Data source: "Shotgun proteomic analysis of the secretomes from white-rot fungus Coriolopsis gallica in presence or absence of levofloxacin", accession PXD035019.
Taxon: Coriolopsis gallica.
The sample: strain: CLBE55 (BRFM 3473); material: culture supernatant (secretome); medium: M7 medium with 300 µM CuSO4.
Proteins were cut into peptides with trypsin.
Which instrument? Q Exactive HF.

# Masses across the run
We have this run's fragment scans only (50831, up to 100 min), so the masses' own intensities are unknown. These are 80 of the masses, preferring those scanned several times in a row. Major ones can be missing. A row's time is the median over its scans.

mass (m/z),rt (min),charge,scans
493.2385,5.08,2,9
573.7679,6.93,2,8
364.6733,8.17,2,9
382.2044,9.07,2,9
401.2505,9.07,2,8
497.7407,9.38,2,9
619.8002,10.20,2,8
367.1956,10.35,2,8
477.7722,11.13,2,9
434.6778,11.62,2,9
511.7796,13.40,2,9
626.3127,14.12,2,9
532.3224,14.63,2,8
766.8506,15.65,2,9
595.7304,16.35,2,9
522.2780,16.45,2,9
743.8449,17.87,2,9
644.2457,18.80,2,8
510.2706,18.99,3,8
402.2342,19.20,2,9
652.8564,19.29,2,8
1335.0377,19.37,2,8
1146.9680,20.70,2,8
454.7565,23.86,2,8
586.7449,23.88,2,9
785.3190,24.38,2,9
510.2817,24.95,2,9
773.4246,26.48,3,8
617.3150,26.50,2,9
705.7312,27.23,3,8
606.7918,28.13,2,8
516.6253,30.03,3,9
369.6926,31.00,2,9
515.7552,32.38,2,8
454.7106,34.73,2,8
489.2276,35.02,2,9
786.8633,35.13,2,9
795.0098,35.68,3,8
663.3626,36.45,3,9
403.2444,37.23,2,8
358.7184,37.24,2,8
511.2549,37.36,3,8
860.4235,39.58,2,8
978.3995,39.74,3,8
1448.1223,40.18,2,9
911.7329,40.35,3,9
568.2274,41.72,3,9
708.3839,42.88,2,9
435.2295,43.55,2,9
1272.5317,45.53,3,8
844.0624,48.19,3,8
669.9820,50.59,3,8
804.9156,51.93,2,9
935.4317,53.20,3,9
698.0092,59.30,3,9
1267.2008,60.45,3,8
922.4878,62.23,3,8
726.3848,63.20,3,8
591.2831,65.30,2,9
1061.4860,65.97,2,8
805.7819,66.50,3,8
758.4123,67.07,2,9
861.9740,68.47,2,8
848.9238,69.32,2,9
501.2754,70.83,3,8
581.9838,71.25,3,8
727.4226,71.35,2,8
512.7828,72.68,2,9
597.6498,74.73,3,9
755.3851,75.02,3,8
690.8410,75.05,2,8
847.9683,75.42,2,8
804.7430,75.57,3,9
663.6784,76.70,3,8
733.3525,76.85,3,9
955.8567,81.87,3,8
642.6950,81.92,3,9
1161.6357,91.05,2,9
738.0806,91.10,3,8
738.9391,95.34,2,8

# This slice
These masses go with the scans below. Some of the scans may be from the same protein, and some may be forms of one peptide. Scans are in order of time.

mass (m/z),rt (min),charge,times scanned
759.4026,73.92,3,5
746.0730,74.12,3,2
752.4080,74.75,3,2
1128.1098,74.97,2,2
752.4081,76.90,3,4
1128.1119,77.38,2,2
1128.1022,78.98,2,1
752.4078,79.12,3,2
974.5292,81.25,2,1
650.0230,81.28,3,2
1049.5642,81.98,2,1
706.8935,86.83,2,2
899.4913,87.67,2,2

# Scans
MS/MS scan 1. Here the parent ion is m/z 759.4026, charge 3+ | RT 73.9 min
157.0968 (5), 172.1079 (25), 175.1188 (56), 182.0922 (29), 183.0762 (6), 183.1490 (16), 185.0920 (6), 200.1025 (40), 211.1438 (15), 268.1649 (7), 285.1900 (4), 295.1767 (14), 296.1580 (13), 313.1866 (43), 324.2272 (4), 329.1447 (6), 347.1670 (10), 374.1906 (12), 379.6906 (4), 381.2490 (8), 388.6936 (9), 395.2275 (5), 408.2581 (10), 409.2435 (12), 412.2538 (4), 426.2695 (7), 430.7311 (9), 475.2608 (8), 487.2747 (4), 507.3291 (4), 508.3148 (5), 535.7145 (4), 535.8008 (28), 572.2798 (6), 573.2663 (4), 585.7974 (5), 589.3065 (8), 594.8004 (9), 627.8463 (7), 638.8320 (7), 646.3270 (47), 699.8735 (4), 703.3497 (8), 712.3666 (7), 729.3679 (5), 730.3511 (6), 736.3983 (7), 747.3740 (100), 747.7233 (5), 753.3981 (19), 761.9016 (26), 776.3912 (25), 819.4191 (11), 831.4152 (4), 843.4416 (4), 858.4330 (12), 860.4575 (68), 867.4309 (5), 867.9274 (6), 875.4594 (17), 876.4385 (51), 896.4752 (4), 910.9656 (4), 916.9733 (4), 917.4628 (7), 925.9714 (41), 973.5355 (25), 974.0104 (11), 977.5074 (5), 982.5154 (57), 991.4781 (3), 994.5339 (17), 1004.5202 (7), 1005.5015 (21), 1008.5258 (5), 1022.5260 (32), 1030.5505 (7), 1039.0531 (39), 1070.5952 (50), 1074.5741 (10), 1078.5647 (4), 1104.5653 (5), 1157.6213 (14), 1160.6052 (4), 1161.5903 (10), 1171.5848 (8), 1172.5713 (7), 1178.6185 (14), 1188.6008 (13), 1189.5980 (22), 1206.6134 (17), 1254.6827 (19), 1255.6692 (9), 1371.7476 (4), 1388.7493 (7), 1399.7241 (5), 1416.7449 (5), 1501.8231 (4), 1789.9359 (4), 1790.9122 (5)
Best match: QAILVNDVFPSPLITGNKGDR, carrying a sodium ion in place of a proton (+21.982 Da) at an undetermined site
Probability: 90%
Assignments: {"157.0968": "internal PS-CO", "172.1079": "a2+", "175.1188": "y1+", "182.0922": "b2-H2O+", "183.0762": "b2-NH3+", "183.1490": "internal PL-CO", "185.0920": "internal PS", "200.1025": "b2+", "211.1438": "internal PL", "285.1900": "a3+", "295.1767": "b3-H2O+", "296.1580": "b3-NH3+", "313.1866": "b3+", "324.2272": "internal PLI", "347.1670": "y3+", "374.1906": "y7++", "395.2275": "internal PSPL", "408.2581": "b4-H2O+", "409.2435": "b4-NH3+", "426.2695": "b4+", "430.7311": "y8++", "475.2608": "y4+", "487.2747": "y9++", "507.3291": "b5-H2O+", "508.3148": "b5-NH3+", "535.8008": "y10++", "572.2798": "y5-NH3+", "589.3065": "y5+", "627.8463": "y12++", "646.3270": "y6+", "729.3679": "y7-H2O+", "730.3511": "y7-NH3+", "747.3740": "y7+", "753.3981": "p-H2O+++", "776.3912": "b7+", "819.4191": "y15++", "858.4330": "b8-NH3+", "860.4575": "y8+", "867.4309": "y16-H2O++", "867.9274": "y16-NH3++", "875.4594": "b8+", "876.4385": "y16++", "916.9733": "y17-H2O++", "917.4628": "y17-NH3++", "925.9714": "y17++", "973.5355": "y9+", "982.5154": "y18++", "994.5339": "a9+", "1004.5202": "b9-H2O+", "1005.5015": "b9-NH3+", "1022.5260": "b9+", "1030.5505": "y19-NH3++", "1039.0531": "y19++", "1070.5952": "y10+", "1074.5741": "y20++", "1157.6213": "y11+", "1178.6185": "a11+", "1188.6008": "b11-H2O+", "1206.6134": "b11+", "1254.6827": "y12+", "1255.6692": "y12+ isotope", "1388.7493": "a13+", "1399.7241": "b13-NH3+", "1416.7449": "b13+"}

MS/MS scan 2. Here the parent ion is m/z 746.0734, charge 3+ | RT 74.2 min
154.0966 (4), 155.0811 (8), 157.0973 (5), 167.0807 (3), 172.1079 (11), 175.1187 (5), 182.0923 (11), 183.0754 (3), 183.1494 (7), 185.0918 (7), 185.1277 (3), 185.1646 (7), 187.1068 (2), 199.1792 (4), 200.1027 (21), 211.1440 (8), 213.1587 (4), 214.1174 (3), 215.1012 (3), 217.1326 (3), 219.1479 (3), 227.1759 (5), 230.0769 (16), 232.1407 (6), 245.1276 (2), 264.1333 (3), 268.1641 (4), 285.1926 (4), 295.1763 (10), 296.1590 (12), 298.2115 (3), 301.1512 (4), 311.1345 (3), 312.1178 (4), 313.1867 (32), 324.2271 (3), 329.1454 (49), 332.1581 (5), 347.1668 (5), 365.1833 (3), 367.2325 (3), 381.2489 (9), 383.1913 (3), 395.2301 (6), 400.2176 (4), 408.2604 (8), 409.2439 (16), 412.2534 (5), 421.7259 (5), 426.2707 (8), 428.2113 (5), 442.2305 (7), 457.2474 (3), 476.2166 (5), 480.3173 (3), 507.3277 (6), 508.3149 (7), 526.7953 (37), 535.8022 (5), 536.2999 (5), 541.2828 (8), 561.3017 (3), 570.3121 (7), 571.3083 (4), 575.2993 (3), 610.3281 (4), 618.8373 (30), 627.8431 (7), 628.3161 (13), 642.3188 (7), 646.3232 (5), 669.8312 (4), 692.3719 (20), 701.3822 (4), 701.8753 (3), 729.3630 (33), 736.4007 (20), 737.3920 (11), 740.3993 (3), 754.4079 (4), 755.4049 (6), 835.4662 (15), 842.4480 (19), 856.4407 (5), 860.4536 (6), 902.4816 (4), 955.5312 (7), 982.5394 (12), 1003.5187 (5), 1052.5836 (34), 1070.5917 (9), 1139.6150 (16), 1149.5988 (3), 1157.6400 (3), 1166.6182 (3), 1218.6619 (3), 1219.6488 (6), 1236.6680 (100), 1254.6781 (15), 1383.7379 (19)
Best match: no confident match

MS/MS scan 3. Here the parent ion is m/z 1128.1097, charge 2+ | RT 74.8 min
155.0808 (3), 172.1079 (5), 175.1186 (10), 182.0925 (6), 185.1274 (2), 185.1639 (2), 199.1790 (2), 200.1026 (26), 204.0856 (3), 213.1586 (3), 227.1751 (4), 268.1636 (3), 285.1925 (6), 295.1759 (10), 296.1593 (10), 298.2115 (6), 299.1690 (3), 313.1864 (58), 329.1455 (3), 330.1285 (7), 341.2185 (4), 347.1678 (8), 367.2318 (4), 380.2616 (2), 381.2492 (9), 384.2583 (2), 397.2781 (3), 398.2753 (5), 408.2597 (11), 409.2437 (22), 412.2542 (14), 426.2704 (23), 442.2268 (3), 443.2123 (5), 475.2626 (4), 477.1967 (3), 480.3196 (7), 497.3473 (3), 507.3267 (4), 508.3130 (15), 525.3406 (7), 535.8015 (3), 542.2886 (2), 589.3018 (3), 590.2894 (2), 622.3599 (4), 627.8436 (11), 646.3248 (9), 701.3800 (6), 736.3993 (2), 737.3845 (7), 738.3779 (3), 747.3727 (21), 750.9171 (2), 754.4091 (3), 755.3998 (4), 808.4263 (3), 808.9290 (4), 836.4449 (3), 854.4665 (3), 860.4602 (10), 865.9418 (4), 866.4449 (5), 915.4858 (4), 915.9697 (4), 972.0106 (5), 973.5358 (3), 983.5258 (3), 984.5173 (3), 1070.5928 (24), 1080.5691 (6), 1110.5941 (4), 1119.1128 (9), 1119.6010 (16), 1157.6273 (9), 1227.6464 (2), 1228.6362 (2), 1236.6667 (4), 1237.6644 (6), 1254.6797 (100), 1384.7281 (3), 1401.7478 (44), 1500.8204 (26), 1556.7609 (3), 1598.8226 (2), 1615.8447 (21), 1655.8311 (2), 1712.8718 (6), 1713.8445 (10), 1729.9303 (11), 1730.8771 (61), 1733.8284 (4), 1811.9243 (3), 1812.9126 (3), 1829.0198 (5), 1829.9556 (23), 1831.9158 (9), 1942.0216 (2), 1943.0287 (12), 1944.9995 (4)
Against scan 1, the neutral mass is about 20.98 Da lighter. Shared peaks include scan 1's y7+, y8+, y9+, y10+, y10++, y11+, y12+ and y12++. Moved by the same mass, divided by the ion's charge: scan 1's b7+ to 755.3998, b8+ to 854.4665, y16++ to 865.9418, y17++ to 915.4858, y18++ to 972.0106.
Best match: QAILVN(+0.98)DVFPSPLITGNKGDR
Probability: 99%
Assignments: {"172.1079": "a2+", "175.1186": "y1+", "182.0925": "b2-H2O+", "185.1274": "internal AI", "185.1639": "internal LV-CO", "199.1790": "internal IL-CO", "200.1026": "b2+", "213.1586": "internal LV", "227.1751": "internal IL", "285.1925": "a3+", "295.1759": "b3-H2O+", "296.1593": "b3-NH3+", "298.2115": "internal AIL", "313.1864": "b3+", "330.1285": "internal VN(+0.98)D", "347.1678": "y3+", "397.2781": "internal AILV", "398.2753": "a4+", "408.2597": "b4-H2O+", "409.2437": "b4-NH3+", "426.2704": "b4+", "443.2123": "internal LVN(+0.98)D", "475.2626": "y4+", "477.1967": "internal N(+0.98)DVF", "497.3473": "a5+", "507.3267": "b5-H2O+", "508.3130": "b5-NH3+", "525.3406": "b5+", "535.8015": "y10++", "589.3018": "y5+", "622.3599": "b6-H2O+", "627.8436": "y12++", "646.3248": "y6+", "701.3800": "y13++", "737.3845": "b7-H2O+", "738.3779": "b7-NH3+", "747.3727": "y7+", "750.9171": "y14++", "755.3998": "b7+", "808.4263": "y15++", "808.9290": "y15++ isotope", "836.4449": "b8-H2O+", "854.4665": "b8+", "860.4602": "y8+", "865.9418": "y16++", "866.4449": "y16++ isotope", "915.4858": "y17++", "972.0106": "y18++", "973.5358": "y9+", "983.5258": "b19++", "984.5173": "b9-NH3+", "1070.5928": "y10+", "1080.5691": "b10-H2O+", "1119.1128": "p-H2O++", "1119.6010": "p-NH3++", "1157.6273": "y11+", "1236.6667": "y12-H2O+", "1237.6644": "y12-NH3+", "1254.6797": "y12+", "1384.7281": "y13-NH3+", "1401.7478": "y13+", "1500.8204": "y14+", "1598.8226": "y15-NH3+", "1615.8447": "y15+", "1712.8718": "y16-H2O+", "1713.8445": "y16-NH3+", "1730.8771": "y16+", "1811.9243": "y17-H2O+", "1812.9126": "y17-NH3+", "1829.9556": "y17+", "1943.0287": "y18+"}

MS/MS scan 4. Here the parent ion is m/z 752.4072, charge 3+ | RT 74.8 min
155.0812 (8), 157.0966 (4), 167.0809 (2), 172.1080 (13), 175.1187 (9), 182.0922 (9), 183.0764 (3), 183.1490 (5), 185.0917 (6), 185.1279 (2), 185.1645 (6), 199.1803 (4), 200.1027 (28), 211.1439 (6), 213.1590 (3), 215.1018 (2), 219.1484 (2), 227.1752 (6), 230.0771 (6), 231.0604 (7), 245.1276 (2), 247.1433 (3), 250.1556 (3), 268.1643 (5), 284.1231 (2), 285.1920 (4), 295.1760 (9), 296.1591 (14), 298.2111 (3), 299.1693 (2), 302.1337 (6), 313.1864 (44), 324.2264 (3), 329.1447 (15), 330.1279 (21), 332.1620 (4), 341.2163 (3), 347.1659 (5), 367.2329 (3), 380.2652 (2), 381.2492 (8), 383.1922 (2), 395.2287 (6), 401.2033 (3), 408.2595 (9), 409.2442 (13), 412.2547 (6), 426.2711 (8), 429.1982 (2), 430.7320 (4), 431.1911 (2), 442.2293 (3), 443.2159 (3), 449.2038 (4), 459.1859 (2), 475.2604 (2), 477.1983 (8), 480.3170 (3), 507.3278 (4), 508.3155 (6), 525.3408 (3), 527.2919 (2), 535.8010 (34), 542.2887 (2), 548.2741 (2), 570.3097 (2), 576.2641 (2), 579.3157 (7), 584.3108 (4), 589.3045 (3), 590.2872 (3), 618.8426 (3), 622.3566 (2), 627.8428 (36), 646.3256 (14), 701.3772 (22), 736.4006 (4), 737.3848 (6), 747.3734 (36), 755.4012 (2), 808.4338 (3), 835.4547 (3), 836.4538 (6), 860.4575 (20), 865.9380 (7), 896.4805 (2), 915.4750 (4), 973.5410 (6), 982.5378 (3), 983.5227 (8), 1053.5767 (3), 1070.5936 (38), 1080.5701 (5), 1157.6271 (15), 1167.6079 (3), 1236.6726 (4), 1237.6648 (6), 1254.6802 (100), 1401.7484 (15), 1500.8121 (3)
The same neutral mass as scan 3, in a different charge state and at about the same time. The peaks in common include that scan's y11+, y12+, y12++, y13+, y13++, y14+, y16++ and y17++.
Best match: QAILVN(+0.98)DVFPSPLITGNKGDR
Probability: 80%
Other contenders: QAILVNDVFPSPLITGNKGDR selected as M+1, 20%
Deamidation and a 13C precursor both add about 1 Da.
Assignments (top candidate): {"157.0966": "internal PS-CO", "167.0809": "internal PS-H2O", "172.1080": "a2+", "175.1187": "y1+", "182.0922": "b2-H2O+", "183.0764": "b2-NH3+", "183.1490": "internal PL-CO", "185.0917": "internal PS", "185.1279": "internal AI", "185.1645": "internal LV-CO", "199.1803": "internal IL-CO", "200.1027": "b2+", "211.1439": "internal PL", "213.1590": "internal LV", "215.1018": "internal VN(+0.98)", "219.1484": "internal VF-CO", "227.1752": "internal IL", "231.0604": "internal N(+0.98)D", "245.1276": "internal FP", "247.1433": "internal VF", "285.1920": "a3+", "295.1760": "b3-H2O+", "296.1591": "b3-NH3+", "298.2111": "internal AIL", "313.1864": "b3+", "324.2264": "internal PLI", "330.1279": "internal VN(+0.98)D", "332.1620": "internal FPS", "347.1659": "y3+", "395.2287": "internal PSPL", "408.2595": "b4-H2O+", "409.2442": "b4-NH3+", "426.2711": "b4+", "429.1982": "internal VN(+0.98)DV", "430.7320": "y8++", "443.2159": "internal LVN(+0.98)D", "475.2604": "y4+", "477.1983": "internal N(+0.98)DVF", "507.3278": "b5-H2O+", "508.3155": "b5-NH3+", "525.3408": "b5+", "527.2919": "y10-NH3++", "535.8010": "y10++", "570.3097": "y11-H2O++", "579.3157": "y11++", "589.3045": "y5+", "618.8426": "y12-H2O++", "622.3566": "b6-H2O+", "627.8428": "y12++", "646.3256": "y6+", "701.3772": "y13++", "737.3848": "b7-H2O+", "747.3734": "y7+", "836.4538": "b8-H2O+", "860.4575": "y8+", "865.9380": "y16++", "915.4750": "y17++", "973.5410": "y9+", "1053.5767": "y10-NH3+", "1070.5936": "y10+", "1080.5701": "b10-H2O+", "1157.6271": "y11+", "1167.6079": "b11-H2O+", "1236.6726": "y12-H2O+", "1237.6648": "y12-H2O+ isotope", "1254.6802": "y12+", "1401.7484": "y13+", "1500.8121": "y14+"}

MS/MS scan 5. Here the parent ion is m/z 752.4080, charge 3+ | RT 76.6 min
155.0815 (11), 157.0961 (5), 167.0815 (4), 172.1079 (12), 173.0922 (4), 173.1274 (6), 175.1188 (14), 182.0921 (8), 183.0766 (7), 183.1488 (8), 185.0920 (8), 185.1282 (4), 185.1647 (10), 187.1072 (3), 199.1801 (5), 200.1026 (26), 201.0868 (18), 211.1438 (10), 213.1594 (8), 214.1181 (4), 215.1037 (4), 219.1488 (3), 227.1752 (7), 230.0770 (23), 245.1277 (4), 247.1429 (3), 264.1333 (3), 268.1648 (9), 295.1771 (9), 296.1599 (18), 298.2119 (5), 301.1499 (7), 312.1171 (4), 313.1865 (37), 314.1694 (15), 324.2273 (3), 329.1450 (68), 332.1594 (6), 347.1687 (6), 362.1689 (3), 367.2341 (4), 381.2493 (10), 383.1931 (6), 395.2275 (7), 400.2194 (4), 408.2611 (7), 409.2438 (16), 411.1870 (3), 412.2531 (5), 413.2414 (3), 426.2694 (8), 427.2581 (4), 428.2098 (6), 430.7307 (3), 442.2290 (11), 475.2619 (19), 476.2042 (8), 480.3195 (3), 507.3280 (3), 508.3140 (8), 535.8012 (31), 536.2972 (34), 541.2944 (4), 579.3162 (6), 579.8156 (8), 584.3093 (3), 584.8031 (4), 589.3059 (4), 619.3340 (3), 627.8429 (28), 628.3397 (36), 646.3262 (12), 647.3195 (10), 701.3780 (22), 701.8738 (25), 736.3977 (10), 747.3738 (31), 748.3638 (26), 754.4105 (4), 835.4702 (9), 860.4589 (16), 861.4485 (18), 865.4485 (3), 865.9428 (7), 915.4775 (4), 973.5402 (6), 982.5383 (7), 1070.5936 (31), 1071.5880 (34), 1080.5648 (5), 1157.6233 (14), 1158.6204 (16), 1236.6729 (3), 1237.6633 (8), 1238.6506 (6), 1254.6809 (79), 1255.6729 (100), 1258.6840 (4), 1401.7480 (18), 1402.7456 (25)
Best match: no reliable match

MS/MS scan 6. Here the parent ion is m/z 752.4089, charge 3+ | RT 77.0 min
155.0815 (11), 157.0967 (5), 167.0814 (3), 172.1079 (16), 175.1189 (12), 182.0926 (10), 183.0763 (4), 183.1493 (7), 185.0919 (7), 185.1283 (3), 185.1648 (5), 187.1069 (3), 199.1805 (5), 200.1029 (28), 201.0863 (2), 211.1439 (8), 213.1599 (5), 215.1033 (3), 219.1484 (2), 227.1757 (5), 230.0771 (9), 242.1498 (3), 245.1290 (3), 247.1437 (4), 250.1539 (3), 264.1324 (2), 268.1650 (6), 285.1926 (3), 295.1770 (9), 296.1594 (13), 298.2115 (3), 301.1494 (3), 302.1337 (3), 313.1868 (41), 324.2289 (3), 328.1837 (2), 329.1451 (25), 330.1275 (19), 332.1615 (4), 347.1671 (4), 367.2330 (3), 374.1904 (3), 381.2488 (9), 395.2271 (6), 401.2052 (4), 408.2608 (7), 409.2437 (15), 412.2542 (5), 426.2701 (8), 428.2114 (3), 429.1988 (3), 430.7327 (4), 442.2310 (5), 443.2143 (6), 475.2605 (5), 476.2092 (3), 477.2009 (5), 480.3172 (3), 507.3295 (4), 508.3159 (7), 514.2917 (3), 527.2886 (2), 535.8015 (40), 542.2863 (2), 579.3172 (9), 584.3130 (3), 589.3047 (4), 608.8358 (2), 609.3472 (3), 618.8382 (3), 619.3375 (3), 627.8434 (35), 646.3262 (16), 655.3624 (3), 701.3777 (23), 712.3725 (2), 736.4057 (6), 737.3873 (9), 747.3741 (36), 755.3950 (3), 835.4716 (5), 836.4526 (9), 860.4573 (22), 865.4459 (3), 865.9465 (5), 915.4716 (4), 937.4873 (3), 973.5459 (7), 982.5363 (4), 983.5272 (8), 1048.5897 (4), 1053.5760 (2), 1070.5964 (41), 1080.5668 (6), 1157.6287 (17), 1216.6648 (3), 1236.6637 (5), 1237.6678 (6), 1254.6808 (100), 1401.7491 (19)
Best match: QAILVNDVFPSPLITGNKGDR selected as M+1
Probability: 85%
Other contenders: another sequence or form, 15%
Assignments: {"157.0967": "internal PS-CO", "167.0814": "internal PS-H2O", "172.1079": "a2+", "175.1189": "y1+", "182.0926": "b2-H2O+", "183.0763": "b2-NH3+", "183.1493": "internal PL-CO", "185.0919": "internal PS", "185.1283": "internal AI", "185.1648": "internal LV-CO", "187.1069": "internal DV-CO", "199.1805": "internal IL-CO", "200.1029": "b2+", "211.1439": "internal PL", "213.1599": "internal LV", "215.1033": "internal DV", "219.1484": "internal VF-CO", "227.1757": "internal IL", "230.0771": "internal ND", "245.1290": "internal FP", "247.1437": "internal VF", "285.1926": "a3+", "295.1770": "b3-H2O+", "296.1594": "b3-NH3+", "298.2115": "internal AIL", "301.1494": "internal KGD", "313.1868": "b3+", "324.2289": "internal PLI", "329.1451": "internal VND", "332.1615": "internal FPS", "347.1671": "y3+", "374.1904": "y7++", "395.2271": "internal PSPL", "408.2608": "b4-H2O+", "409.2437": "b4-NH3+", "426.2701": "b4+", "428.2114": "internal VNDV", "430.7327": "y8++", "442.2310": "internal LVND", "475.2605": "y4+", "476.2092": "internal NDVF", "507.3295": "b5-H2O+", "508.3159": "b5-NH3+", "527.2886": "y10-NH3++", "535.8015": "y10++", "579.3172": "y11++", "589.3047": "y5+", "618.8382": "y12-H2O++", "619.3375": "y12-H2O++ isotope", "627.8434": "y12++", "646.3262": "y6+", "701.3777": "y13++", "736.4057": "b7-H2O+", "737.3873": "b7-NH3+", "747.3741": "y7+", "835.4716": "b8-H2O+", "836.4526": "b8-NH3+", "860.4573": "y8+", "865.4459": "y16++", "865.9465": "y16++ isotope", "973.5459": "y9+", "982.5363": "b9-H2O+", "983.5272": "b9-NH3+", "1053.5760": "y10-NH3+", "1070.5964": "y10+", "1080.5668": "b10-NH3+", "1157.6287": "y11+", "1236.6637": "y12-H2O+", "1237.6678": "y12-H2O+ isotope", "1254.6808": "y12+", "1401.7491": "y13+"}

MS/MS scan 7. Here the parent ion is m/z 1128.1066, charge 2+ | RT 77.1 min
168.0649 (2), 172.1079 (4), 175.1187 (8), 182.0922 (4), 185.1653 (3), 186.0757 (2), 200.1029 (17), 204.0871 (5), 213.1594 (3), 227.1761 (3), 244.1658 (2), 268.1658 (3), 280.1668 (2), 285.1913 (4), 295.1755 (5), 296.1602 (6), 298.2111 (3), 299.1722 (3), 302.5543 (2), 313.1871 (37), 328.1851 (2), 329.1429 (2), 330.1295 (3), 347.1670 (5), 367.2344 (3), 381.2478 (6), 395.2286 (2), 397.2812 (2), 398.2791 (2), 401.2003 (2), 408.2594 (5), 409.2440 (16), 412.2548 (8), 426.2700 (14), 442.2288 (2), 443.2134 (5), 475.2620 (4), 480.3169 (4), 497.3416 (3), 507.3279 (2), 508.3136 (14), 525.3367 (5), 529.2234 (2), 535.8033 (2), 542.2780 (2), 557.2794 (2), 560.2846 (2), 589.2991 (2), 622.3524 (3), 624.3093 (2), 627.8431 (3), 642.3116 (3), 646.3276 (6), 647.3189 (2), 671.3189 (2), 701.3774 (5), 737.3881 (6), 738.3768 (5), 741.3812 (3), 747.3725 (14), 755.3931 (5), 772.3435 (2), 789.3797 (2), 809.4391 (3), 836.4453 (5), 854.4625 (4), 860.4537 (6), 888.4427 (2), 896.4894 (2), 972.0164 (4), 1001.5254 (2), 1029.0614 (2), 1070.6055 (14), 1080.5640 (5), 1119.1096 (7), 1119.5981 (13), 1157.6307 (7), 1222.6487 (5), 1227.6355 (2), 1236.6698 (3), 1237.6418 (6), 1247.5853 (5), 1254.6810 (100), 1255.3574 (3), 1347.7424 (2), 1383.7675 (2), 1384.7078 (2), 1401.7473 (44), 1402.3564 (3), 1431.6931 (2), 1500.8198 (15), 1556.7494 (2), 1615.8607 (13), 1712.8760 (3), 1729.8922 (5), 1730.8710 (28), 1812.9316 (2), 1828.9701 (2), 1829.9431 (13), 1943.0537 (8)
The same precursor as scan 3, but 2 min later. The peaks in common include that scan's y12++, y13+, y13++, y14+, y15+, y16+, y17+ and y18++.
Best match: QAILVN(+0.98)DVFPSPLITGNKGDR
Probability: 99%
Assignments: {"172.1079": "a2+", "175.1187": "y1+", "182.0922": "b2-H2O+", "185.1653": "internal LV-CO", "200.1029": "b2+", "213.1594": "internal LV", "227.1761": "internal IL", "285.1913": "a3+", "295.1755": "b3-H2O+", "296.1602": "b3-NH3+", "298.2111": "internal AIL", "313.1871": "b3+", "328.1851": "internal LVN(+0.98)", "330.1295": "internal VN(+0.98)D", "347.1670": "y3+", "395.2286": "internal PSPL", "397.2812": "internal AILV", "398.2791": "a4+", "408.2594": "b4-H2O+", "409.2440": "b4-NH3+", "426.2700": "b4+", "443.2134": "internal LVN(+0.98)D", "475.2620": "y4+", "497.3416": "a5+", "507.3279": "b5-H2O+", "508.3136": "b5-NH3+", "525.3367": "b5+", "535.8033": "y10++", "589.2991": "y5+", "622.3524": "b6-H2O+", "627.8431": "y12++", "646.3276": "y6+", "701.3774": "y13++", "737.3881": "b7-H2O+", "747.3725": "y7+", "755.3931": "b7+", "836.4453": "b8-H2O+", "854.4625": "b8+", "860.4537": "y8+", "972.0164": "y18++", "1001.5254": "b9+", "1070.6055": "y10+", "1080.5640": "b10-H2O+", "1119.1096": "p-H2O++", "1119.5981": "p-NH3++", "1157.6307": "y11+", "1236.6698": "y12-H2O+", "1237.6418": "y12-NH3+", "1254.6810": "y12+", "1384.7078": "y13-NH3+", "1401.7473": "y13+", "1500.8198": "y14+", "1615.8607": "y15+", "1712.8760": "y16-H2O+", "1730.8710": "y16+", "1812.9316": "y17-NH3+", "1829.9431": "y17+"}

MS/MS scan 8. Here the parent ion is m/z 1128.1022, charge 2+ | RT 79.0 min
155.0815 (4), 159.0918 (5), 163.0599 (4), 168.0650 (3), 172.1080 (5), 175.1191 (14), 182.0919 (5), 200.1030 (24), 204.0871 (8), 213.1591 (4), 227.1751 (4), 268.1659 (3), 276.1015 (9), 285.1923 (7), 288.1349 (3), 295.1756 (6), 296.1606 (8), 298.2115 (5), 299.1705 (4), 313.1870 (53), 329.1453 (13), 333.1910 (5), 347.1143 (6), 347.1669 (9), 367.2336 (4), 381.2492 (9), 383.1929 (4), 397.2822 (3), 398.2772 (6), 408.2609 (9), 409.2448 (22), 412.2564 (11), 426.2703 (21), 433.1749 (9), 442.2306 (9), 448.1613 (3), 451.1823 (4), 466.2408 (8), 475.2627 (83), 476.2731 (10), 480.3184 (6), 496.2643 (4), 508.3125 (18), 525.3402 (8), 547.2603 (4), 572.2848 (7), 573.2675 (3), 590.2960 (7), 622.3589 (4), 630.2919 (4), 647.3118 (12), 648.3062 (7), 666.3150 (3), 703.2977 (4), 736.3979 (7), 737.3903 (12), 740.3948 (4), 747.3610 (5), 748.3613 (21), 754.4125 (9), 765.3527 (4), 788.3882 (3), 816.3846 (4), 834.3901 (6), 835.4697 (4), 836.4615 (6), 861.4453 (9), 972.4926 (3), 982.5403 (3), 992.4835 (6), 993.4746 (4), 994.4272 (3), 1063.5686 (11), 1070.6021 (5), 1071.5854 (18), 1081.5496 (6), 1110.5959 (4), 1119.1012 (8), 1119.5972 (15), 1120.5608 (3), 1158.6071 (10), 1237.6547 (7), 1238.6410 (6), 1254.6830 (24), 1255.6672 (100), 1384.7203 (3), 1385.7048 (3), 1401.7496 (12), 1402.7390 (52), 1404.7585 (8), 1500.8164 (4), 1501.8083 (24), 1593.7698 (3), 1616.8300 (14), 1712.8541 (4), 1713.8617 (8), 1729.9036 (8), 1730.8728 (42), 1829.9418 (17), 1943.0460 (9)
The same precursor as scan 7, but 2 min later. A modification may sit on another residue here, which would move the fragments between the two sites. Recurring here: that scan's b3+, b4+, b5+, y1+, y3+, y4+, y16+ and y17+.
Best match: QAILVNDVFPSPLITGN(+0.98)KGDR
Probability: 95%
Assignments: {"172.1080": "a2+", "175.1191": "y1+", "182.0919": "b2-H2O+", "200.1030": "b2+", "213.1591": "internal LV", "227.1751": "internal IL", "285.1923": "a3+", "295.1756": "b3-H2O+", "296.1606": "b3-NH3+", "298.2115": "internal AIL", "313.1870": "b3+", "329.1453": "internal VND", "347.1669": "y3+", "397.2822": "internal AILV", "398.2772": "a4+", "408.2609": "b4-H2O+", "409.2448": "b4-NH3+", "426.2703": "b4+", "442.2306": "internal LVND", "475.2627": "y4+", "476.2731": "y4+ isotope", "508.3125": "b5-NH3+", "525.3402": "b5+", "572.2848": "y5-H2O+", "573.2675": "y5-NH3+", "590.2960": "y5+", "622.3589": "b6-NH3+", "630.2919": "y6-NH3+", "647.3118": "y6+", "648.3062": "y6+ isotope", "736.3979": "b7-H2O+", "737.3903": "b7-NH3+", "748.3613": "y7+", "754.4125": "b7+", "835.4697": "b8-H2O+", "836.4615": "b8-NH3+", "861.4453": "y8+", "982.5403": "b9-H2O+", "1071.5854": "y10+", "1119.1012": "p-H2O++", "1119.5972": "p-NH3++", "1158.6071": "y11+", "1237.6547": "y12-H2O+", "1238.6410": "y12-NH3+", "1255.6672": "y12+", "1384.7203": "y13-H2O+", "1385.7048": "y13-NH3+", "1402.7390": "y13+", "1501.8083": "y14+", "1616.8300": "y15+", "1712.8541": "y16-H2O+", "1713.8617": "y16-NH3+", "1730.8728": "y16+", "1829.9418": "y17+", "1943.0460": "y18+"}

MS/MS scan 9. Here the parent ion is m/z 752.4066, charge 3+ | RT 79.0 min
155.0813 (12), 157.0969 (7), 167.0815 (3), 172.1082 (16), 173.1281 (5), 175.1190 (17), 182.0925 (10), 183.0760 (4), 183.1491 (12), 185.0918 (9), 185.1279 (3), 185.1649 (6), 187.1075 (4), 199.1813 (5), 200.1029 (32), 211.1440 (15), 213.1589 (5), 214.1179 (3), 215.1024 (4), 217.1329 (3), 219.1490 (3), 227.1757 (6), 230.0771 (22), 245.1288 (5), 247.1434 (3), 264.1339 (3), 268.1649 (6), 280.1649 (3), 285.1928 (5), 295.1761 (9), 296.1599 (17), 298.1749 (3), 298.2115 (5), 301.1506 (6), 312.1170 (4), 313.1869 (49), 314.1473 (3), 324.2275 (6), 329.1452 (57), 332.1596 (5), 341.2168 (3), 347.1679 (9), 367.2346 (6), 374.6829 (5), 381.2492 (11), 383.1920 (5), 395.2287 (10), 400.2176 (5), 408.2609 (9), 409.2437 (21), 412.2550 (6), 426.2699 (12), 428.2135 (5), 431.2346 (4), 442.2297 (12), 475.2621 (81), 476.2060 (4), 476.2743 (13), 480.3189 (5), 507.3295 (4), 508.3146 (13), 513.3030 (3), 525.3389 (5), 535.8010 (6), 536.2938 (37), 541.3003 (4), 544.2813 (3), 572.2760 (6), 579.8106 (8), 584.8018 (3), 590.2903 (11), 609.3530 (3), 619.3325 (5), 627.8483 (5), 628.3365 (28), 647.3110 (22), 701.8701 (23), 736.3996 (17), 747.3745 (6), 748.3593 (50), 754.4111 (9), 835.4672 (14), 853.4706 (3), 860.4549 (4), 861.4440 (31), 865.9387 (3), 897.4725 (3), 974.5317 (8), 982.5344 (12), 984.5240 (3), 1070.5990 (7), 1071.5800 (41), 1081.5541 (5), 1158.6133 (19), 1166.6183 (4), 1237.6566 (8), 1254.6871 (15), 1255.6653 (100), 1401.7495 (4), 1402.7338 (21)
The same neutral mass as scan 7, at another charge, but 2 min later. A modification may sit on another residue here, which would move the fragments between the two sites. Recurring here: that scan's b2+, b3+, b4+, b5+, y1+, y3+ and y4+.
Best match: QAILVNDVFPSPLITGN(+0.98)KGDR
Probability: 99%
Assignments: {"157.0969": "internal PS-CO", "167.0815": "internal PS-H2O", "172.1082": "a2+", "175.1190": "y1+", "182.0925": "b2-H2O+", "183.0760": "b2-NH3+", "183.1491": "internal PL-CO", "185.0918": "internal PS", "185.1279": "internal AI", "185.1649": "internal LV-CO", "187.1075": "internal DV-CO", "199.1813": "internal IL-CO", "200.1029": "b2+", "211.1440": "internal PL", "213.1589": "internal LV", "214.1179": "internal VN", "215.1024": "internal DV", "217.1329": "internal FP-CO", "219.1490": "internal VF-CO", "227.1757": "internal IL", "230.0771": "internal ND", "245.1288": "internal FP", "247.1434": "internal VF", "280.1649": "internal SPL-H2O", "285.1928": "a3+", "295.1761": "b3-H2O+", "296.1599": "b3-NH3+", "298.1749": "internal SPL", "298.2115": "internal AIL", "301.1506": "internal GN(+0.98)K", "313.1869": "b3+", "314.1473": "internal FPS-H2O", "324.2275": "internal PLI", "329.1452": "internal VND", "332.1596": "internal FPS", "347.1679": "y3+", "374.6829": "y7++", "395.2287": "internal PSPL", "408.2609": "b4-H2O+", "409.2437": "b4-NH3+", "426.2699": "b4+", "428.2135": "internal VNDV", "431.2346": "internal VFPS", "442.2297": "internal LVND", "475.2621": "y4+", "507.3295": "b5-H2O+", "508.3146": "b5-NH3+", "525.3389": "b5+", "536.2938": "y10++", "572.2760": "y5-H2O+", "579.8106": "y11++", "590.2903": "y5+", "609.3530": "internal PSPLIT", "619.3325": "y12-H2O++", "628.3365": "y12++", "647.3110": "y6+", "701.8701": "y13++", "736.3996": "b7-H2O+", "748.3593": "y7+", "754.4111": "b7+", "835.4672": "b8-H2O+", "853.4706": "b8+", "861.4440": "y8+", "865.9387": "y16++", "974.5317": "y9+", "982.5344": "b9-H2O+", "1071.5800": "y10+", "1158.6133": "y11+", "1166.6183": "b11-H2O+", "1237.6566": "y12-H2O+", "1255.6653": "y12+", "1402.7338": "y13+"}

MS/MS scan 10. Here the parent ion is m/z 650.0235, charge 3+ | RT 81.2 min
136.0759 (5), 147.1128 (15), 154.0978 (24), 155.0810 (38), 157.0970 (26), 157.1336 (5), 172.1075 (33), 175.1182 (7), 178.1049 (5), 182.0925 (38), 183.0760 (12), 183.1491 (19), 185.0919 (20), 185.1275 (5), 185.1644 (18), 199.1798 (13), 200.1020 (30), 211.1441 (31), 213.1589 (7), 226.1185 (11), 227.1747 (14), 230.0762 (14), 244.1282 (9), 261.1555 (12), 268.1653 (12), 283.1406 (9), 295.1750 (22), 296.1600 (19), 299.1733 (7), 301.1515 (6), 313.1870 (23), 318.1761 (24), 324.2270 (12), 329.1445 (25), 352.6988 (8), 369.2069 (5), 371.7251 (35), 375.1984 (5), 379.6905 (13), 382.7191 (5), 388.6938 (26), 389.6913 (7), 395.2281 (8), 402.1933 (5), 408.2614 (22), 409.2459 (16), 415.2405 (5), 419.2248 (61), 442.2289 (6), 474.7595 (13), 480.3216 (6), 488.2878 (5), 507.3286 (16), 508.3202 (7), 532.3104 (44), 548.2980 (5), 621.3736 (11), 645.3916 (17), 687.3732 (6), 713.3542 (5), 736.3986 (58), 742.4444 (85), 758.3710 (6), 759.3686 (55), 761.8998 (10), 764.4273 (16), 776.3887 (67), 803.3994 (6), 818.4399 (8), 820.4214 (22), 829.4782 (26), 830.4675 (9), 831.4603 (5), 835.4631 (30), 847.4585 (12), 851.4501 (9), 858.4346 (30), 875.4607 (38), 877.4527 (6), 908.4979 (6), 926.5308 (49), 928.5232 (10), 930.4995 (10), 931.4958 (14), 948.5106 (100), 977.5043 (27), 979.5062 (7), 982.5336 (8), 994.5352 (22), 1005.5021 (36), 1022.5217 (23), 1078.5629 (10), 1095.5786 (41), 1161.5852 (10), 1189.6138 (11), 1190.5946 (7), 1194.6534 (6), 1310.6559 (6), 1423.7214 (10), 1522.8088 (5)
Relative to scan 1, the neutral mass is about 328.14 Da lighter. The peaks in common include scan 1's b2+, b3+, b7+, b8+ and b9+. Shifted by that mass, divided by the ion's charge: scan 1's y8+ to 532.3104 (y5+ here), y9+ to 645.3916 (y6+ here), y10+ to 742.4444 (y7+ here), y10++ to 371.7251 (y7++ here), y11+ to 829.4782 (y8+ here).
Best match: QAILVNDVFPSPLITGNK and a sodium ion in place of a proton (+21.982 Da), position not fixed by the fragments
Probability: 90%
Assignments: {"147.1128": "y1+", "157.0970": "internal PS-CO", "157.1336": "internal AI-CO", "172.1075": "a2+", "182.0925": "b2-H2O+", "183.0760": "b2-NH3+", "183.1491": "internal PL-CO", "185.0919": "internal PS", "185.1275": "internal AI", "185.1644": "internal LV-CO", "199.1798": "internal IL-CO", "200.1020": "b2+", "211.1441": "internal PL", "213.1589": "internal LV", "227.1747": "internal IL", "244.1282": "y2-NH3+", "261.1555": "y2+", "295.1750": "b3-H2O+", "296.1600": "b3-NH3+", "301.1515": "y3-NH3+", "313.1870": "b3+", "318.1761": "y3+", "324.2270": "internal PLI", "371.7251": "y7++", "395.2281": "internal PSPL", "402.1933": "y4-NH3+", "408.2614": "b4-H2O+", "409.2459": "b4-NH3+", "415.2405": "y8++", "419.2248": "y4+", "507.3286": "b5-H2O+", "508.3202": "internal PSPLI", "532.3104": "y5+", "621.3736": "b6-H2O+", "645.3916": "y6+", "742.4444": "y7+", "758.3710": "b7-H2O+", "759.3686": "b7-NH3+", "761.8998": "y14++", "776.3887": "b7+", "818.4399": "y15++", "829.4782": "y8+", "830.4675": "y8+ isotope", "831.4603": "y8+ 2nd isotope", "847.4585": "a8+", "858.4346": "b8-NH3+", "875.4607": "b8+", "926.5308": "y9+", "994.5352": "a9+", "1005.5021": "b9-NH3+", "1022.5217": "b9+", "1423.7214": "y13+"}

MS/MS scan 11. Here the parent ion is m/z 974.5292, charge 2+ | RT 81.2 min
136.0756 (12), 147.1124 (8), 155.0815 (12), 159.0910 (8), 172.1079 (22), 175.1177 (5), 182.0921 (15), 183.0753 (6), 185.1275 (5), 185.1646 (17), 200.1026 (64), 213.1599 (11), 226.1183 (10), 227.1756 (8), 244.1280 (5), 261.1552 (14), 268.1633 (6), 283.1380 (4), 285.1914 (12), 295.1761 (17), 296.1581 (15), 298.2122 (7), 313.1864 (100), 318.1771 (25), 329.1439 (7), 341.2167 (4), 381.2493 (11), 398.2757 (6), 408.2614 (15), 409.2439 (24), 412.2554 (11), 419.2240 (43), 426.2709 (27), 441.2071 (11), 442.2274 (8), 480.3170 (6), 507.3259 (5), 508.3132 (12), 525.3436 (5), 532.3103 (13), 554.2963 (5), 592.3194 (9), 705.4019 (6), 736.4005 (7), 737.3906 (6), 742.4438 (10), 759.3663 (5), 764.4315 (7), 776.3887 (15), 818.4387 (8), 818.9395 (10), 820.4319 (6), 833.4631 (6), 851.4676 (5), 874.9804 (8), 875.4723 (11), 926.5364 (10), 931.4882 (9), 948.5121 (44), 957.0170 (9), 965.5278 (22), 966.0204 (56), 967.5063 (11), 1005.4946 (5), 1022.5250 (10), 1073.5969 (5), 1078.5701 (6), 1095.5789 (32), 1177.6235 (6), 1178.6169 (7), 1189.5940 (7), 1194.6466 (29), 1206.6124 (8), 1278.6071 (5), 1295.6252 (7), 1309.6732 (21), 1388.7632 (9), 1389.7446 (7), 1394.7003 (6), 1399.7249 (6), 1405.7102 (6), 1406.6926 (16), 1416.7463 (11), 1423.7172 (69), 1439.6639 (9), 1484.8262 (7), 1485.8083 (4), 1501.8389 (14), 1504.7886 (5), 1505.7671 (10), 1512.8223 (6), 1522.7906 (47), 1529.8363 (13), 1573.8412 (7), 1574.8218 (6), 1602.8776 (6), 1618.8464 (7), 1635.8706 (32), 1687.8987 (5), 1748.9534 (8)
The same neutral mass as scan 10, in a different charge state and at about the same time. The peaks in common include scan 10's y2+, y3+, y4+, y5+, y7+, y9+, y13+ and y15++.
Best match: QAILVNDVFPSPLITGNK, carrying a sodium ion in place of a proton (+21.982 Da) at an undetermined site
Probability: 90%
Assignments: {"147.1124": "y1+", "172.1079": "a2+", "182.0921": "b2-H2O+", "183.0753": "b2-NH3+", "185.1275": "internal AI", "185.1646": "internal LV-CO", "200.1026": "b2+", "213.1599": "internal LV", "227.1756": "internal IL", "244.1280": "y2-NH3+", "261.1552": "y2+", "285.1914": "a3+", "295.1761": "b3-H2O+", "296.1581": "b3-NH3+", "298.2122": "internal AIL", "313.1864": "b3+", "318.1771": "y3+", "398.2757": "a4+", "408.2614": "b4-H2O+", "409.2439": "b4-NH3+", "419.2240": "y4+", "426.2709": "b4+", "507.3259": "b5-H2O+", "508.3132": "b5-NH3+", "525.3436": "b5+", "532.3103": "y5+", "742.4438": "y7+", "759.3663": "b7-NH3+", "776.3887": "b7+", "818.4387": "y15++", "818.9395": "y15++ isotope", "874.9804": "y16++", "875.4723": "y16++ isotope", "926.5364": "y9+", "965.5278": "p-H2O++", "966.0204": "p-NH3++", "1005.4946": "b9-NH3+", "1022.5250": "b9+", "1073.5969": "y10+", "1178.6169": "a11+", "1189.5940": "b11-NH3+", "1206.6124": "b11+", "1309.6732": "y12+", "1388.7632": "a13+", "1389.7446": "a13+ isotope", "1399.7249": "b13-NH3+", "1405.7102": "y13-H2O+", "1406.6926": "y13-NH3+", "1416.7463": "b13+", "1423.7172": "y13+", "1501.8389": "a14+", "1505.7671": "y14-NH3+", "1522.7906": "y14+", "1529.8363": "b14+", "1618.8464": "y15-NH3+", "1635.8706": "y15+", "1687.8987": "b16+", "1748.9534": "y16+"}

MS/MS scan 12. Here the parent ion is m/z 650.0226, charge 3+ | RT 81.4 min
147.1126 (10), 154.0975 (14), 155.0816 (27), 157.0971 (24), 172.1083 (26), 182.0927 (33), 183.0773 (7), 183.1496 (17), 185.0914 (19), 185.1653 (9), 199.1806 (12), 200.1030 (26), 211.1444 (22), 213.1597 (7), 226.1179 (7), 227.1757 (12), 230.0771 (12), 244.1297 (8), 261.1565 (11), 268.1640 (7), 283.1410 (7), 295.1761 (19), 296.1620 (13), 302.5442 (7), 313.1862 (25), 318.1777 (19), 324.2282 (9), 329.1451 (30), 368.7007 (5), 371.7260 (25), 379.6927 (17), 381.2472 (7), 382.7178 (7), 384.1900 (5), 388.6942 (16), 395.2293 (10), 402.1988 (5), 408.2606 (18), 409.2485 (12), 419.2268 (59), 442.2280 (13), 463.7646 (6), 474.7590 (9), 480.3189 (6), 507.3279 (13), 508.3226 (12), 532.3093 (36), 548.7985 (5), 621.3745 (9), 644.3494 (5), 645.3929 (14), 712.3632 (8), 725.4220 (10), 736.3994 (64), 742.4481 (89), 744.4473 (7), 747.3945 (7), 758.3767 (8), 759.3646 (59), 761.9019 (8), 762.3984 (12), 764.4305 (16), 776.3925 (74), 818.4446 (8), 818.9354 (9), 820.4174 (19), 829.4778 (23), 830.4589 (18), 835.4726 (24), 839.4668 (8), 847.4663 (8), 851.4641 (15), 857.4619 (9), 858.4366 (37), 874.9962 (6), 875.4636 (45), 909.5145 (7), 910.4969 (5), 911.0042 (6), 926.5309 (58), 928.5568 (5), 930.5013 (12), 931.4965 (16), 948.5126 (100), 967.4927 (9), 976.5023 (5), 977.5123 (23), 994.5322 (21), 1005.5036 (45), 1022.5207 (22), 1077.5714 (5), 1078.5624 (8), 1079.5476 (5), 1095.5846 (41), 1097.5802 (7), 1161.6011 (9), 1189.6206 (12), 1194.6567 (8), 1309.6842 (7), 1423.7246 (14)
The same neutral mass as scan 11, in a different charge state and at about the same time. The peaks in common include that scan's y4+, y5+, y7+, y9+, y12+, y13+, y15++ and y16++.
Best match: QAILVNDVFPSPLITGNK and a sodium ion in place of a proton (+21.982 Da), position not fixed by the fragments
Probability: 90%
Assignments: {"147.1126": "y1+", "157.0971": "internal PS-CO", "172.1083": "a2+", "182.0927": "b2-H2O+", "183.0773": "b2-NH3+", "183.1496": "internal PL-CO", "185.0914": "internal PS", "185.1653": "internal LV-CO", "199.1806": "internal IL-CO", "200.1030": "b2+", "211.1444": "internal PL", "213.1597": "internal LV", "227.1757": "internal IL", "244.1297": "y2-NH3+", "261.1565": "y2+", "295.1761": "b3-H2O+", "296.1620": "b3-NH3+", "313.1862": "b3+", "318.1777": "y3+", "324.2282": "internal PLI", "371.7260": "y7++", "395.2293": "internal PSPL", "402.1988": "y4-NH3+", "408.2606": "b4-H2O+", "409.2485": "b4-NH3+", "419.2268": "y4+", "463.7646": "y9++", "507.3279": "b5-H2O+", "532.3093": "y5+", "621.3745": "b6-H2O+", "644.3494": "p-NH3+++", "645.3929": "y6+", "712.3632": "y13++", "725.4220": "y7-NH3+", "742.4481": "y7+", "758.3767": "b7-H2O+", "759.3646": "b7-NH3+", "761.9019": "y14++", "762.3984": "y14++ isotope", "776.3925": "b7+", "818.4446": "y15++", "818.9354": "y15++ isotope", "829.4778": "y8+", "847.4663": "a8+", "857.4619": "b8-H2O+", "858.4366": "b8-NH3+", "874.9962": "y16++", "875.4636": "b8+", "909.5145": "y9-NH3+", "910.4969": "y17++", "911.0042": "y17++ isotope", "926.5309": "y9+", "994.5322": "a9+", "1005.5036": "b9-NH3+", "1022.5207": "b9+", "1309.6842": "y12+", "1423.7246": "y13+"}

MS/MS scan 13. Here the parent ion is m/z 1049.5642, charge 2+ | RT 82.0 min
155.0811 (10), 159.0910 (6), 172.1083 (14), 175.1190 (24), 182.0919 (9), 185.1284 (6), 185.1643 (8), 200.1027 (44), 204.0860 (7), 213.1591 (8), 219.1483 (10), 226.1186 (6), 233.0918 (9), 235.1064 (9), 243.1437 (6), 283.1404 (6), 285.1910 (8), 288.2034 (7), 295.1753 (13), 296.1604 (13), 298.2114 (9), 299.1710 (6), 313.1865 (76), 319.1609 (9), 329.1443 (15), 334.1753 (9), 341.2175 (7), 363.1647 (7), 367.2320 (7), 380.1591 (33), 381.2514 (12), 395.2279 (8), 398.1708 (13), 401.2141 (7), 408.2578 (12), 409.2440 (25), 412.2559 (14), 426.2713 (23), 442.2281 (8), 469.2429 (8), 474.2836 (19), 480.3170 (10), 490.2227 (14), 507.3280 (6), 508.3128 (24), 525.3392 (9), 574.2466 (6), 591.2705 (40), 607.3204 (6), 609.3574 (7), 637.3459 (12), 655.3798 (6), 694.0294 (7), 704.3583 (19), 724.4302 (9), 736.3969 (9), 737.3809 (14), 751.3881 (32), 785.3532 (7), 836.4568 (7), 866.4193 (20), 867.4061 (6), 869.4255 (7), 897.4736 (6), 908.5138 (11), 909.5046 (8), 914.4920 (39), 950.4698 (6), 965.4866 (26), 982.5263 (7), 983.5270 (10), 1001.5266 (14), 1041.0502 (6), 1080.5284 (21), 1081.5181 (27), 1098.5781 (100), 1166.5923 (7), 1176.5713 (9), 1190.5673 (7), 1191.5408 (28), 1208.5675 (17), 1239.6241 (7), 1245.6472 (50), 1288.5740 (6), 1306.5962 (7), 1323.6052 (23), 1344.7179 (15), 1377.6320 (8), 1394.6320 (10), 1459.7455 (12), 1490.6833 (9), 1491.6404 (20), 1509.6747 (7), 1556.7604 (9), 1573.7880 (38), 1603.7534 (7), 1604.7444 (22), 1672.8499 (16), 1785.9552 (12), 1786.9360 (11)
Compared with scan 10, this peptide measures about 150.07 Da heavier. Recurring here: that scan's b2+ and b3+. Moved by the same mass: scan 10's y13+ to 1573.7880 (y15+ here).
Best match: QAILVNDVFPSPLITGNKGD
Probability: 99%
Assignments: {"172.1083": "a2+", "182.0919": "b2-H2O+", "185.1284": "internal AI", "185.1643": "internal LV-CO", "200.1027": "b2+", "213.1591": "internal LV", "243.1437": "internal NK", "285.1910": "a3+", "295.1753": "b3-H2O+", "296.1604": "b3-NH3+", "298.2114": "internal AIL", "313.1865": "b3+", "319.1609": "y3+", "329.1443": "internal VND", "395.2279": "internal PSPL", "401.2141": "internal TGNK", "408.2578": "b4-H2O+", "409.2440": "b4-NH3+", "426.2713": "b4+", "442.2281": "internal LVND", "490.2227": "y5+", "507.3280": "b5-H2O+", "508.3128": "b5-NH3+", "525.3392": "b5+", "574.2466": "y6-NH3+", "591.2705": "y6+", "609.3574": "internal PSPLIT", "704.3583": "y7+", "736.3969": "b7-H2O+", "737.3809": "b7-NH3+", "836.4568": "b8-NH3+", "897.4736": "y9-NH3+", "914.4920": "y9+", "982.5263": "b9-H2O+", "983.5270": "b9-NH3+", "1001.5266": "y10+", "1041.0502": "p-NH3++", "1098.5781": "y11+", "1245.6472": "y12+", "1344.7179": "y13+", "1459.7455": "y14+", "1556.7604": "y15-NH3+", "1573.7880": "y15+", "1672.8499": "y16+", "1785.9552": "y17+", "1786.9360": "y17+ isotope"}

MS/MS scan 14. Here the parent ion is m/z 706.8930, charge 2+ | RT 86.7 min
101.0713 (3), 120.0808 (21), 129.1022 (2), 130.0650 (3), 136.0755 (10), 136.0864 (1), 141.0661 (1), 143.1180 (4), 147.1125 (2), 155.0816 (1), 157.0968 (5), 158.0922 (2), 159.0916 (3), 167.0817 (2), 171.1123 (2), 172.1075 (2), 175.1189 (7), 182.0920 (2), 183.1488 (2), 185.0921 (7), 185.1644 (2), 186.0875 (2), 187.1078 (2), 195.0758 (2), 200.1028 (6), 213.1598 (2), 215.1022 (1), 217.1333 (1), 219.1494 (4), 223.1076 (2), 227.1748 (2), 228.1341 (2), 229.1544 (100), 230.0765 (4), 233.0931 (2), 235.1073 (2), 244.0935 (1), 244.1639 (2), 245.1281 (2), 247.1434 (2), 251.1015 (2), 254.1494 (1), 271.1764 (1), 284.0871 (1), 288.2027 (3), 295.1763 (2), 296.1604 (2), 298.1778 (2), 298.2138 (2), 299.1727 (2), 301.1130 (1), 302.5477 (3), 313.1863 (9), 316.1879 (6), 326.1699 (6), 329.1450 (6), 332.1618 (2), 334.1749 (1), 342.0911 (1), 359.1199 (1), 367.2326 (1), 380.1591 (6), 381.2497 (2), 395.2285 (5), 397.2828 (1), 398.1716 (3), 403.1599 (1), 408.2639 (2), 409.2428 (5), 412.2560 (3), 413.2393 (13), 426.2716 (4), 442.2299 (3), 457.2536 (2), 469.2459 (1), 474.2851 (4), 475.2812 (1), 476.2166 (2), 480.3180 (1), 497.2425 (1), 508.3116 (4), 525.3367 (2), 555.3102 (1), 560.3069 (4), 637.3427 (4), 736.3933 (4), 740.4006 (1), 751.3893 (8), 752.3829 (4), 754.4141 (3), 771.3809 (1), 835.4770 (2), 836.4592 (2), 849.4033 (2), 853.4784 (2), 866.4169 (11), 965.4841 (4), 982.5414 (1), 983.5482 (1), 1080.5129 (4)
Relative to scan 13, this peptide measures about 685.34 Da lighter. Shared peaks include that scan's b2+, b3+, b4+ and b5+. Moved by the same mass: scan 13's y9+ to 229.1544 (y2+ here), y10+ to 316.1879 (y3+ here), y11+ to 413.2393 (y4+ here), y12+ to 560.3069 (y5+ here).
Best match: QAILVNDVFPSPL
Probability: 99%
Assignments: {"101.0713": "a1+", "120.0808": "imm F", "157.0968": "internal PS-CO", "167.0817": "internal PS-H2O", "172.1075": "a2+", "182.0920": "b2-H2O+", "185.0921": "internal PS", "185.1644": "internal LV-CO", "187.1078": "internal DV-CO", "200.1028": "b2+", "213.1598": "internal LV", "215.1022": "internal DV", "217.1333": "internal FP-CO", "219.1494": "internal VF-CO", "227.1748": "internal IL", "229.1544": "y2+", "230.0765": "internal ND", "245.1281": "internal FP", "247.1434": "internal VF", "295.1763": "b3-H2O+", "296.1604": "b3-NH3+", "298.1778": "y3-H2O+", "298.2138": "internal AIL", "313.1863": "b3+", "316.1879": "y3+", "329.1450": "internal VND", "332.1618": "internal FPS", "395.2285": "y4-H2O+", "397.2828": "internal AILV", "408.2639": "b4-H2O+", "409.2428": "b4-NH3+", "413.2393": "y4+", "426.2716": "b4+", "442.2299": "internal LVND", "476.2166": "internal NDVF", "508.3116": "b5-NH3+", "525.3367": "b5+", "560.3069": "y5+", "736.3933": "b7-H2O+", "754.4141": "b7+", "836.4592": "b8-NH3+", "853.4784": "b8+", "982.5414": "b9-H2O+", "983.5482": "b9-H2O+ isotope"}

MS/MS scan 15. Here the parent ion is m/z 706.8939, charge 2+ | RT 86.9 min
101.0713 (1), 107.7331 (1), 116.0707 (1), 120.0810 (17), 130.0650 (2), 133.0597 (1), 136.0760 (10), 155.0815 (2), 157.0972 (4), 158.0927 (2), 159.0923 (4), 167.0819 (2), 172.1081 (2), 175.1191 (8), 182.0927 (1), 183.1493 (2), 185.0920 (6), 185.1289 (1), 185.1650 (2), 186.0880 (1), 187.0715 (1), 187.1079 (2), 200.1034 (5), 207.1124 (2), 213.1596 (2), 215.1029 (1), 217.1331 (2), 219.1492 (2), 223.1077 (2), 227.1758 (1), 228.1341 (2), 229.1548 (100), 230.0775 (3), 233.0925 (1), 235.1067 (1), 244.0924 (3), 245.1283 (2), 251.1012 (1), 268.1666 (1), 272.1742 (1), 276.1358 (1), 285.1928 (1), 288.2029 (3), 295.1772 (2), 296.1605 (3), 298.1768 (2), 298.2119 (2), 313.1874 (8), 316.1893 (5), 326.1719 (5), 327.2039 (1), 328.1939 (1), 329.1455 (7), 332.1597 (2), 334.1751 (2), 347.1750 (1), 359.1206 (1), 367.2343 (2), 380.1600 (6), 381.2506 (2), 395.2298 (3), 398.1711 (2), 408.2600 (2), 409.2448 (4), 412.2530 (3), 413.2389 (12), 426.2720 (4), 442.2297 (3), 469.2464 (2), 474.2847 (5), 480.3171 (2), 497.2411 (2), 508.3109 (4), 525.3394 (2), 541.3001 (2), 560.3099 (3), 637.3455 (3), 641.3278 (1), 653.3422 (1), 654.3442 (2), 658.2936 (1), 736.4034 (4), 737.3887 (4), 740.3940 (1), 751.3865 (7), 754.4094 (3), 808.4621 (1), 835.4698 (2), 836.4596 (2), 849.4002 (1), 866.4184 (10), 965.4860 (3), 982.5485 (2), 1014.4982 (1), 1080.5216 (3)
The same precursor as scan 14 and at about the same time. The peaks in common include that scan's b3+, b4+, b5+, b7+, y2+, y3+, y4+ and y5+.
Best match: QAILVNDVFPSPL
Probability: 99%
Assignments: {"101.0713": "a1+", "120.0810": "imm F", "157.0972": "internal PS-CO", "167.0819": "internal PS-H2O", "172.1081": "a2+", "182.0927": "b2-H2O+", "185.0920": "internal PS", "185.1289": "internal AI", "185.1650": "internal LV-CO", "187.1079": "internal DV-CO", "200.1034": "b2+", "213.1596": "internal LV", "215.1029": "internal DV", "217.1331": "internal FP-CO", "227.1758": "internal IL", "229.1548": "y2+", "230.0775": "internal ND", "245.1283": "internal FP", "285.1928": "a3+", "295.1772": "b3-H2O+", "296.1605": "b3-NH3+", "298.1768": "y3-H2O+", "298.2119": "internal AIL", "313.1874": "b3+", "316.1893": "y3+", "327.2039": "internal LVN", "329.1455": "internal VND", "332.1597": "internal FPS", "395.2298": "y4-H2O+", "408.2600": "b4-H2O+", "409.2448": "b4-NH3+", "413.2389": "y4+", "426.2720": "b4+", "442.2297": "internal LVND", "508.3109": "b5-NH3+", "525.3394": "b5+", "560.3099": "y5+", "736.4034": "b7-H2O+", "737.3887": "b7-NH3+", "754.4094": "b7+", "835.4698": "b8-H2O+", "836.4596": "b8-NH3+"}

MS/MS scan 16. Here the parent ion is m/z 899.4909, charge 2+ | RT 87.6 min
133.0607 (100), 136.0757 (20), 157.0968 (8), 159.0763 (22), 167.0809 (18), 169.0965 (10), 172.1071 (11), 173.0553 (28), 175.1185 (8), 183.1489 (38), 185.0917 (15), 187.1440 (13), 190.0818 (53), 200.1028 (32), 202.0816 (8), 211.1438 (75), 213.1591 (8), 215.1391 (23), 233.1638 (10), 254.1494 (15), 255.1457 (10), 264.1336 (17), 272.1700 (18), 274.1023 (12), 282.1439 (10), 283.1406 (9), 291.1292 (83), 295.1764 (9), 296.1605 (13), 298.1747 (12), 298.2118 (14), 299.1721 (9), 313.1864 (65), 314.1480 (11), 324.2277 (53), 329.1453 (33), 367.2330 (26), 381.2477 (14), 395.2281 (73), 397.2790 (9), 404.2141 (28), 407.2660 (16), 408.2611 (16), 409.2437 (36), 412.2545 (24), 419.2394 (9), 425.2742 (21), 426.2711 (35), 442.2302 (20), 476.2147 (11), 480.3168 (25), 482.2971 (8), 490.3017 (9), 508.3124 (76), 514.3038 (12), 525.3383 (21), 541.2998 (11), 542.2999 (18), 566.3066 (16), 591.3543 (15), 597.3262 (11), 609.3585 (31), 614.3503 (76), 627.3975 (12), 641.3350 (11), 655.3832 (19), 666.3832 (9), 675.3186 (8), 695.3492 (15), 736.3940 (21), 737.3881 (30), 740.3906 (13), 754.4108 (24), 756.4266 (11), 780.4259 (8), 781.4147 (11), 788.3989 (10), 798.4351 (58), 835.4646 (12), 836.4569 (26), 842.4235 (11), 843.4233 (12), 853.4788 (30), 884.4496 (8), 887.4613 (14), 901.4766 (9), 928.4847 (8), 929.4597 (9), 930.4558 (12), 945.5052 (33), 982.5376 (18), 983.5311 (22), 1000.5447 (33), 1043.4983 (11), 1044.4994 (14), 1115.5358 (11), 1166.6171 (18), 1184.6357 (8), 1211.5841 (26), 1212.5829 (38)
Compared with scan 13, this peptide measures about 300.15 Da lighter. The peaks in common include that scan's b2+, b3+, b4+ and b5+. Moved by the same mass: that scan's y5+ to 190.0818 (y2+ here), y6+ to 291.1292 (y3+ here), y7+ to 404.2141 (y4+ here), y9+ to 614.3503 (y6+ here), y11+ to 798.4351 (y8+ here).
Best match: QAILVNDVFPSPLITGN
Probability: 99%
Assignments: {"133.0607": "y1+", "157.0968": "internal PS-CO", "159.0763": "internal TG", "167.0809": "internal PS-H2O", "172.1071": "a2+", "173.0553": "y2-NH3+", "183.1489": "internal PL-CO", "185.0917": "internal PS", "187.1440": "internal IT-CO", "190.0818": "y2+", "200.1028": "b2+", "211.1438": "internal PL", "213.1591": "internal LV", "215.1391": "internal IT", "264.1336": "internal PSP-H2O", "274.1023": "y3-NH3+", "282.1439": "internal PSP", "291.1292": "y3+", "295.1764": "b3-H2O+", "296.1605": "b3-NH3+", "298.1747": "internal SPL", "298.2118": "internal AIL", "313.1864": "b3+", "324.2277": "internal PLI", "329.1453": "internal VND", "395.2281": "internal PSPL", "397.2790": "internal AILV", "404.2141": "y4+", "408.2611": "b4-H2O+", "409.2437": "b4-NH3+", "425.2742": "internal PLIT", "426.2711": "b4+", "442.2302": "internal LVND", "476.2147": "internal NDVF", "482.2971": "internal PLITG", "508.3124": "b5-NH3+", "525.3383": "b5+", "597.3262": "y6-NH3+", "609.3585": "internal PSPLIT", "614.3503": "y6+", "736.3940": "b7-H2O+", "737.3881": "b7-NH3+", "754.4108": "b7+", "780.4259": "y8-H2O+", "781.4147": "y8-NH3+", "798.4351": "y8+", "835.4646": "b8-H2O+", "836.4569": "b8-NH3+", "853.4788": "b8+", "928.4847": "y9-NH3+", "945.5052": "y9+", "982.5376": "b9-H2O+", "1000.5447": "b9+", "1166.6171": "b11-H2O+", "1184.6357": "b11+"}

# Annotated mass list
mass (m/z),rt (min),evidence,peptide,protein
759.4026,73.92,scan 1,QAILVNDVFPSPLITGNKGDR with a sodium ion in place of a proton (+21.982 Da); the site is not settled,lcc1
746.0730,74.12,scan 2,unassigned,-
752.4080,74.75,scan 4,QAILVN(+0.98)DVFPSPLITGNKGDR (uncertain),lcc1
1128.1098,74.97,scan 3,QAILVN(+0.98)DVFPSPLITGNKGDR,lcc1
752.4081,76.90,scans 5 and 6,QAILVNDVFPSPLITGNKGDR selected as M+1,lcc1
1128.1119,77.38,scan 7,QAILVN(+0.98)DVFPSPLITGNKGDR,lcc1
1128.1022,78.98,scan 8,QAILVNDVFPSPLITGN(+0.98)KGDR,lcc1
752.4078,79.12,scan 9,QAILVNDVFPSPLITGN(+0.98)KGDR,lcc1
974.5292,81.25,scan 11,QAILVNDVFPSPLITGNK with a sodium ion in place of a proton (+21.982 Da); the site is not settled,lcc1
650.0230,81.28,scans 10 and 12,"QAILVNDVFPSPLITGNK plus a sodium ion in place of a proton (+21.982 Da), site not determined",lcc1
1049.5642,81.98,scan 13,QAILVNDVFPSPLITGNKGD,lcc1
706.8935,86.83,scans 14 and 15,QAILVNDVFPSPL,lcc1
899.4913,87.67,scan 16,QAILVNDVFPSPLITGN,lcc1

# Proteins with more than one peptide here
- Scans 1, 3, 4, 6, 7, 8, 9, 10, 11, 12, 13, 14, 15 and 16: 5 peptides of laccase (lcc1, A0A1X9J0N4, Coriolopsis gallica). These scans cover residues 44-64 of its 517 residues.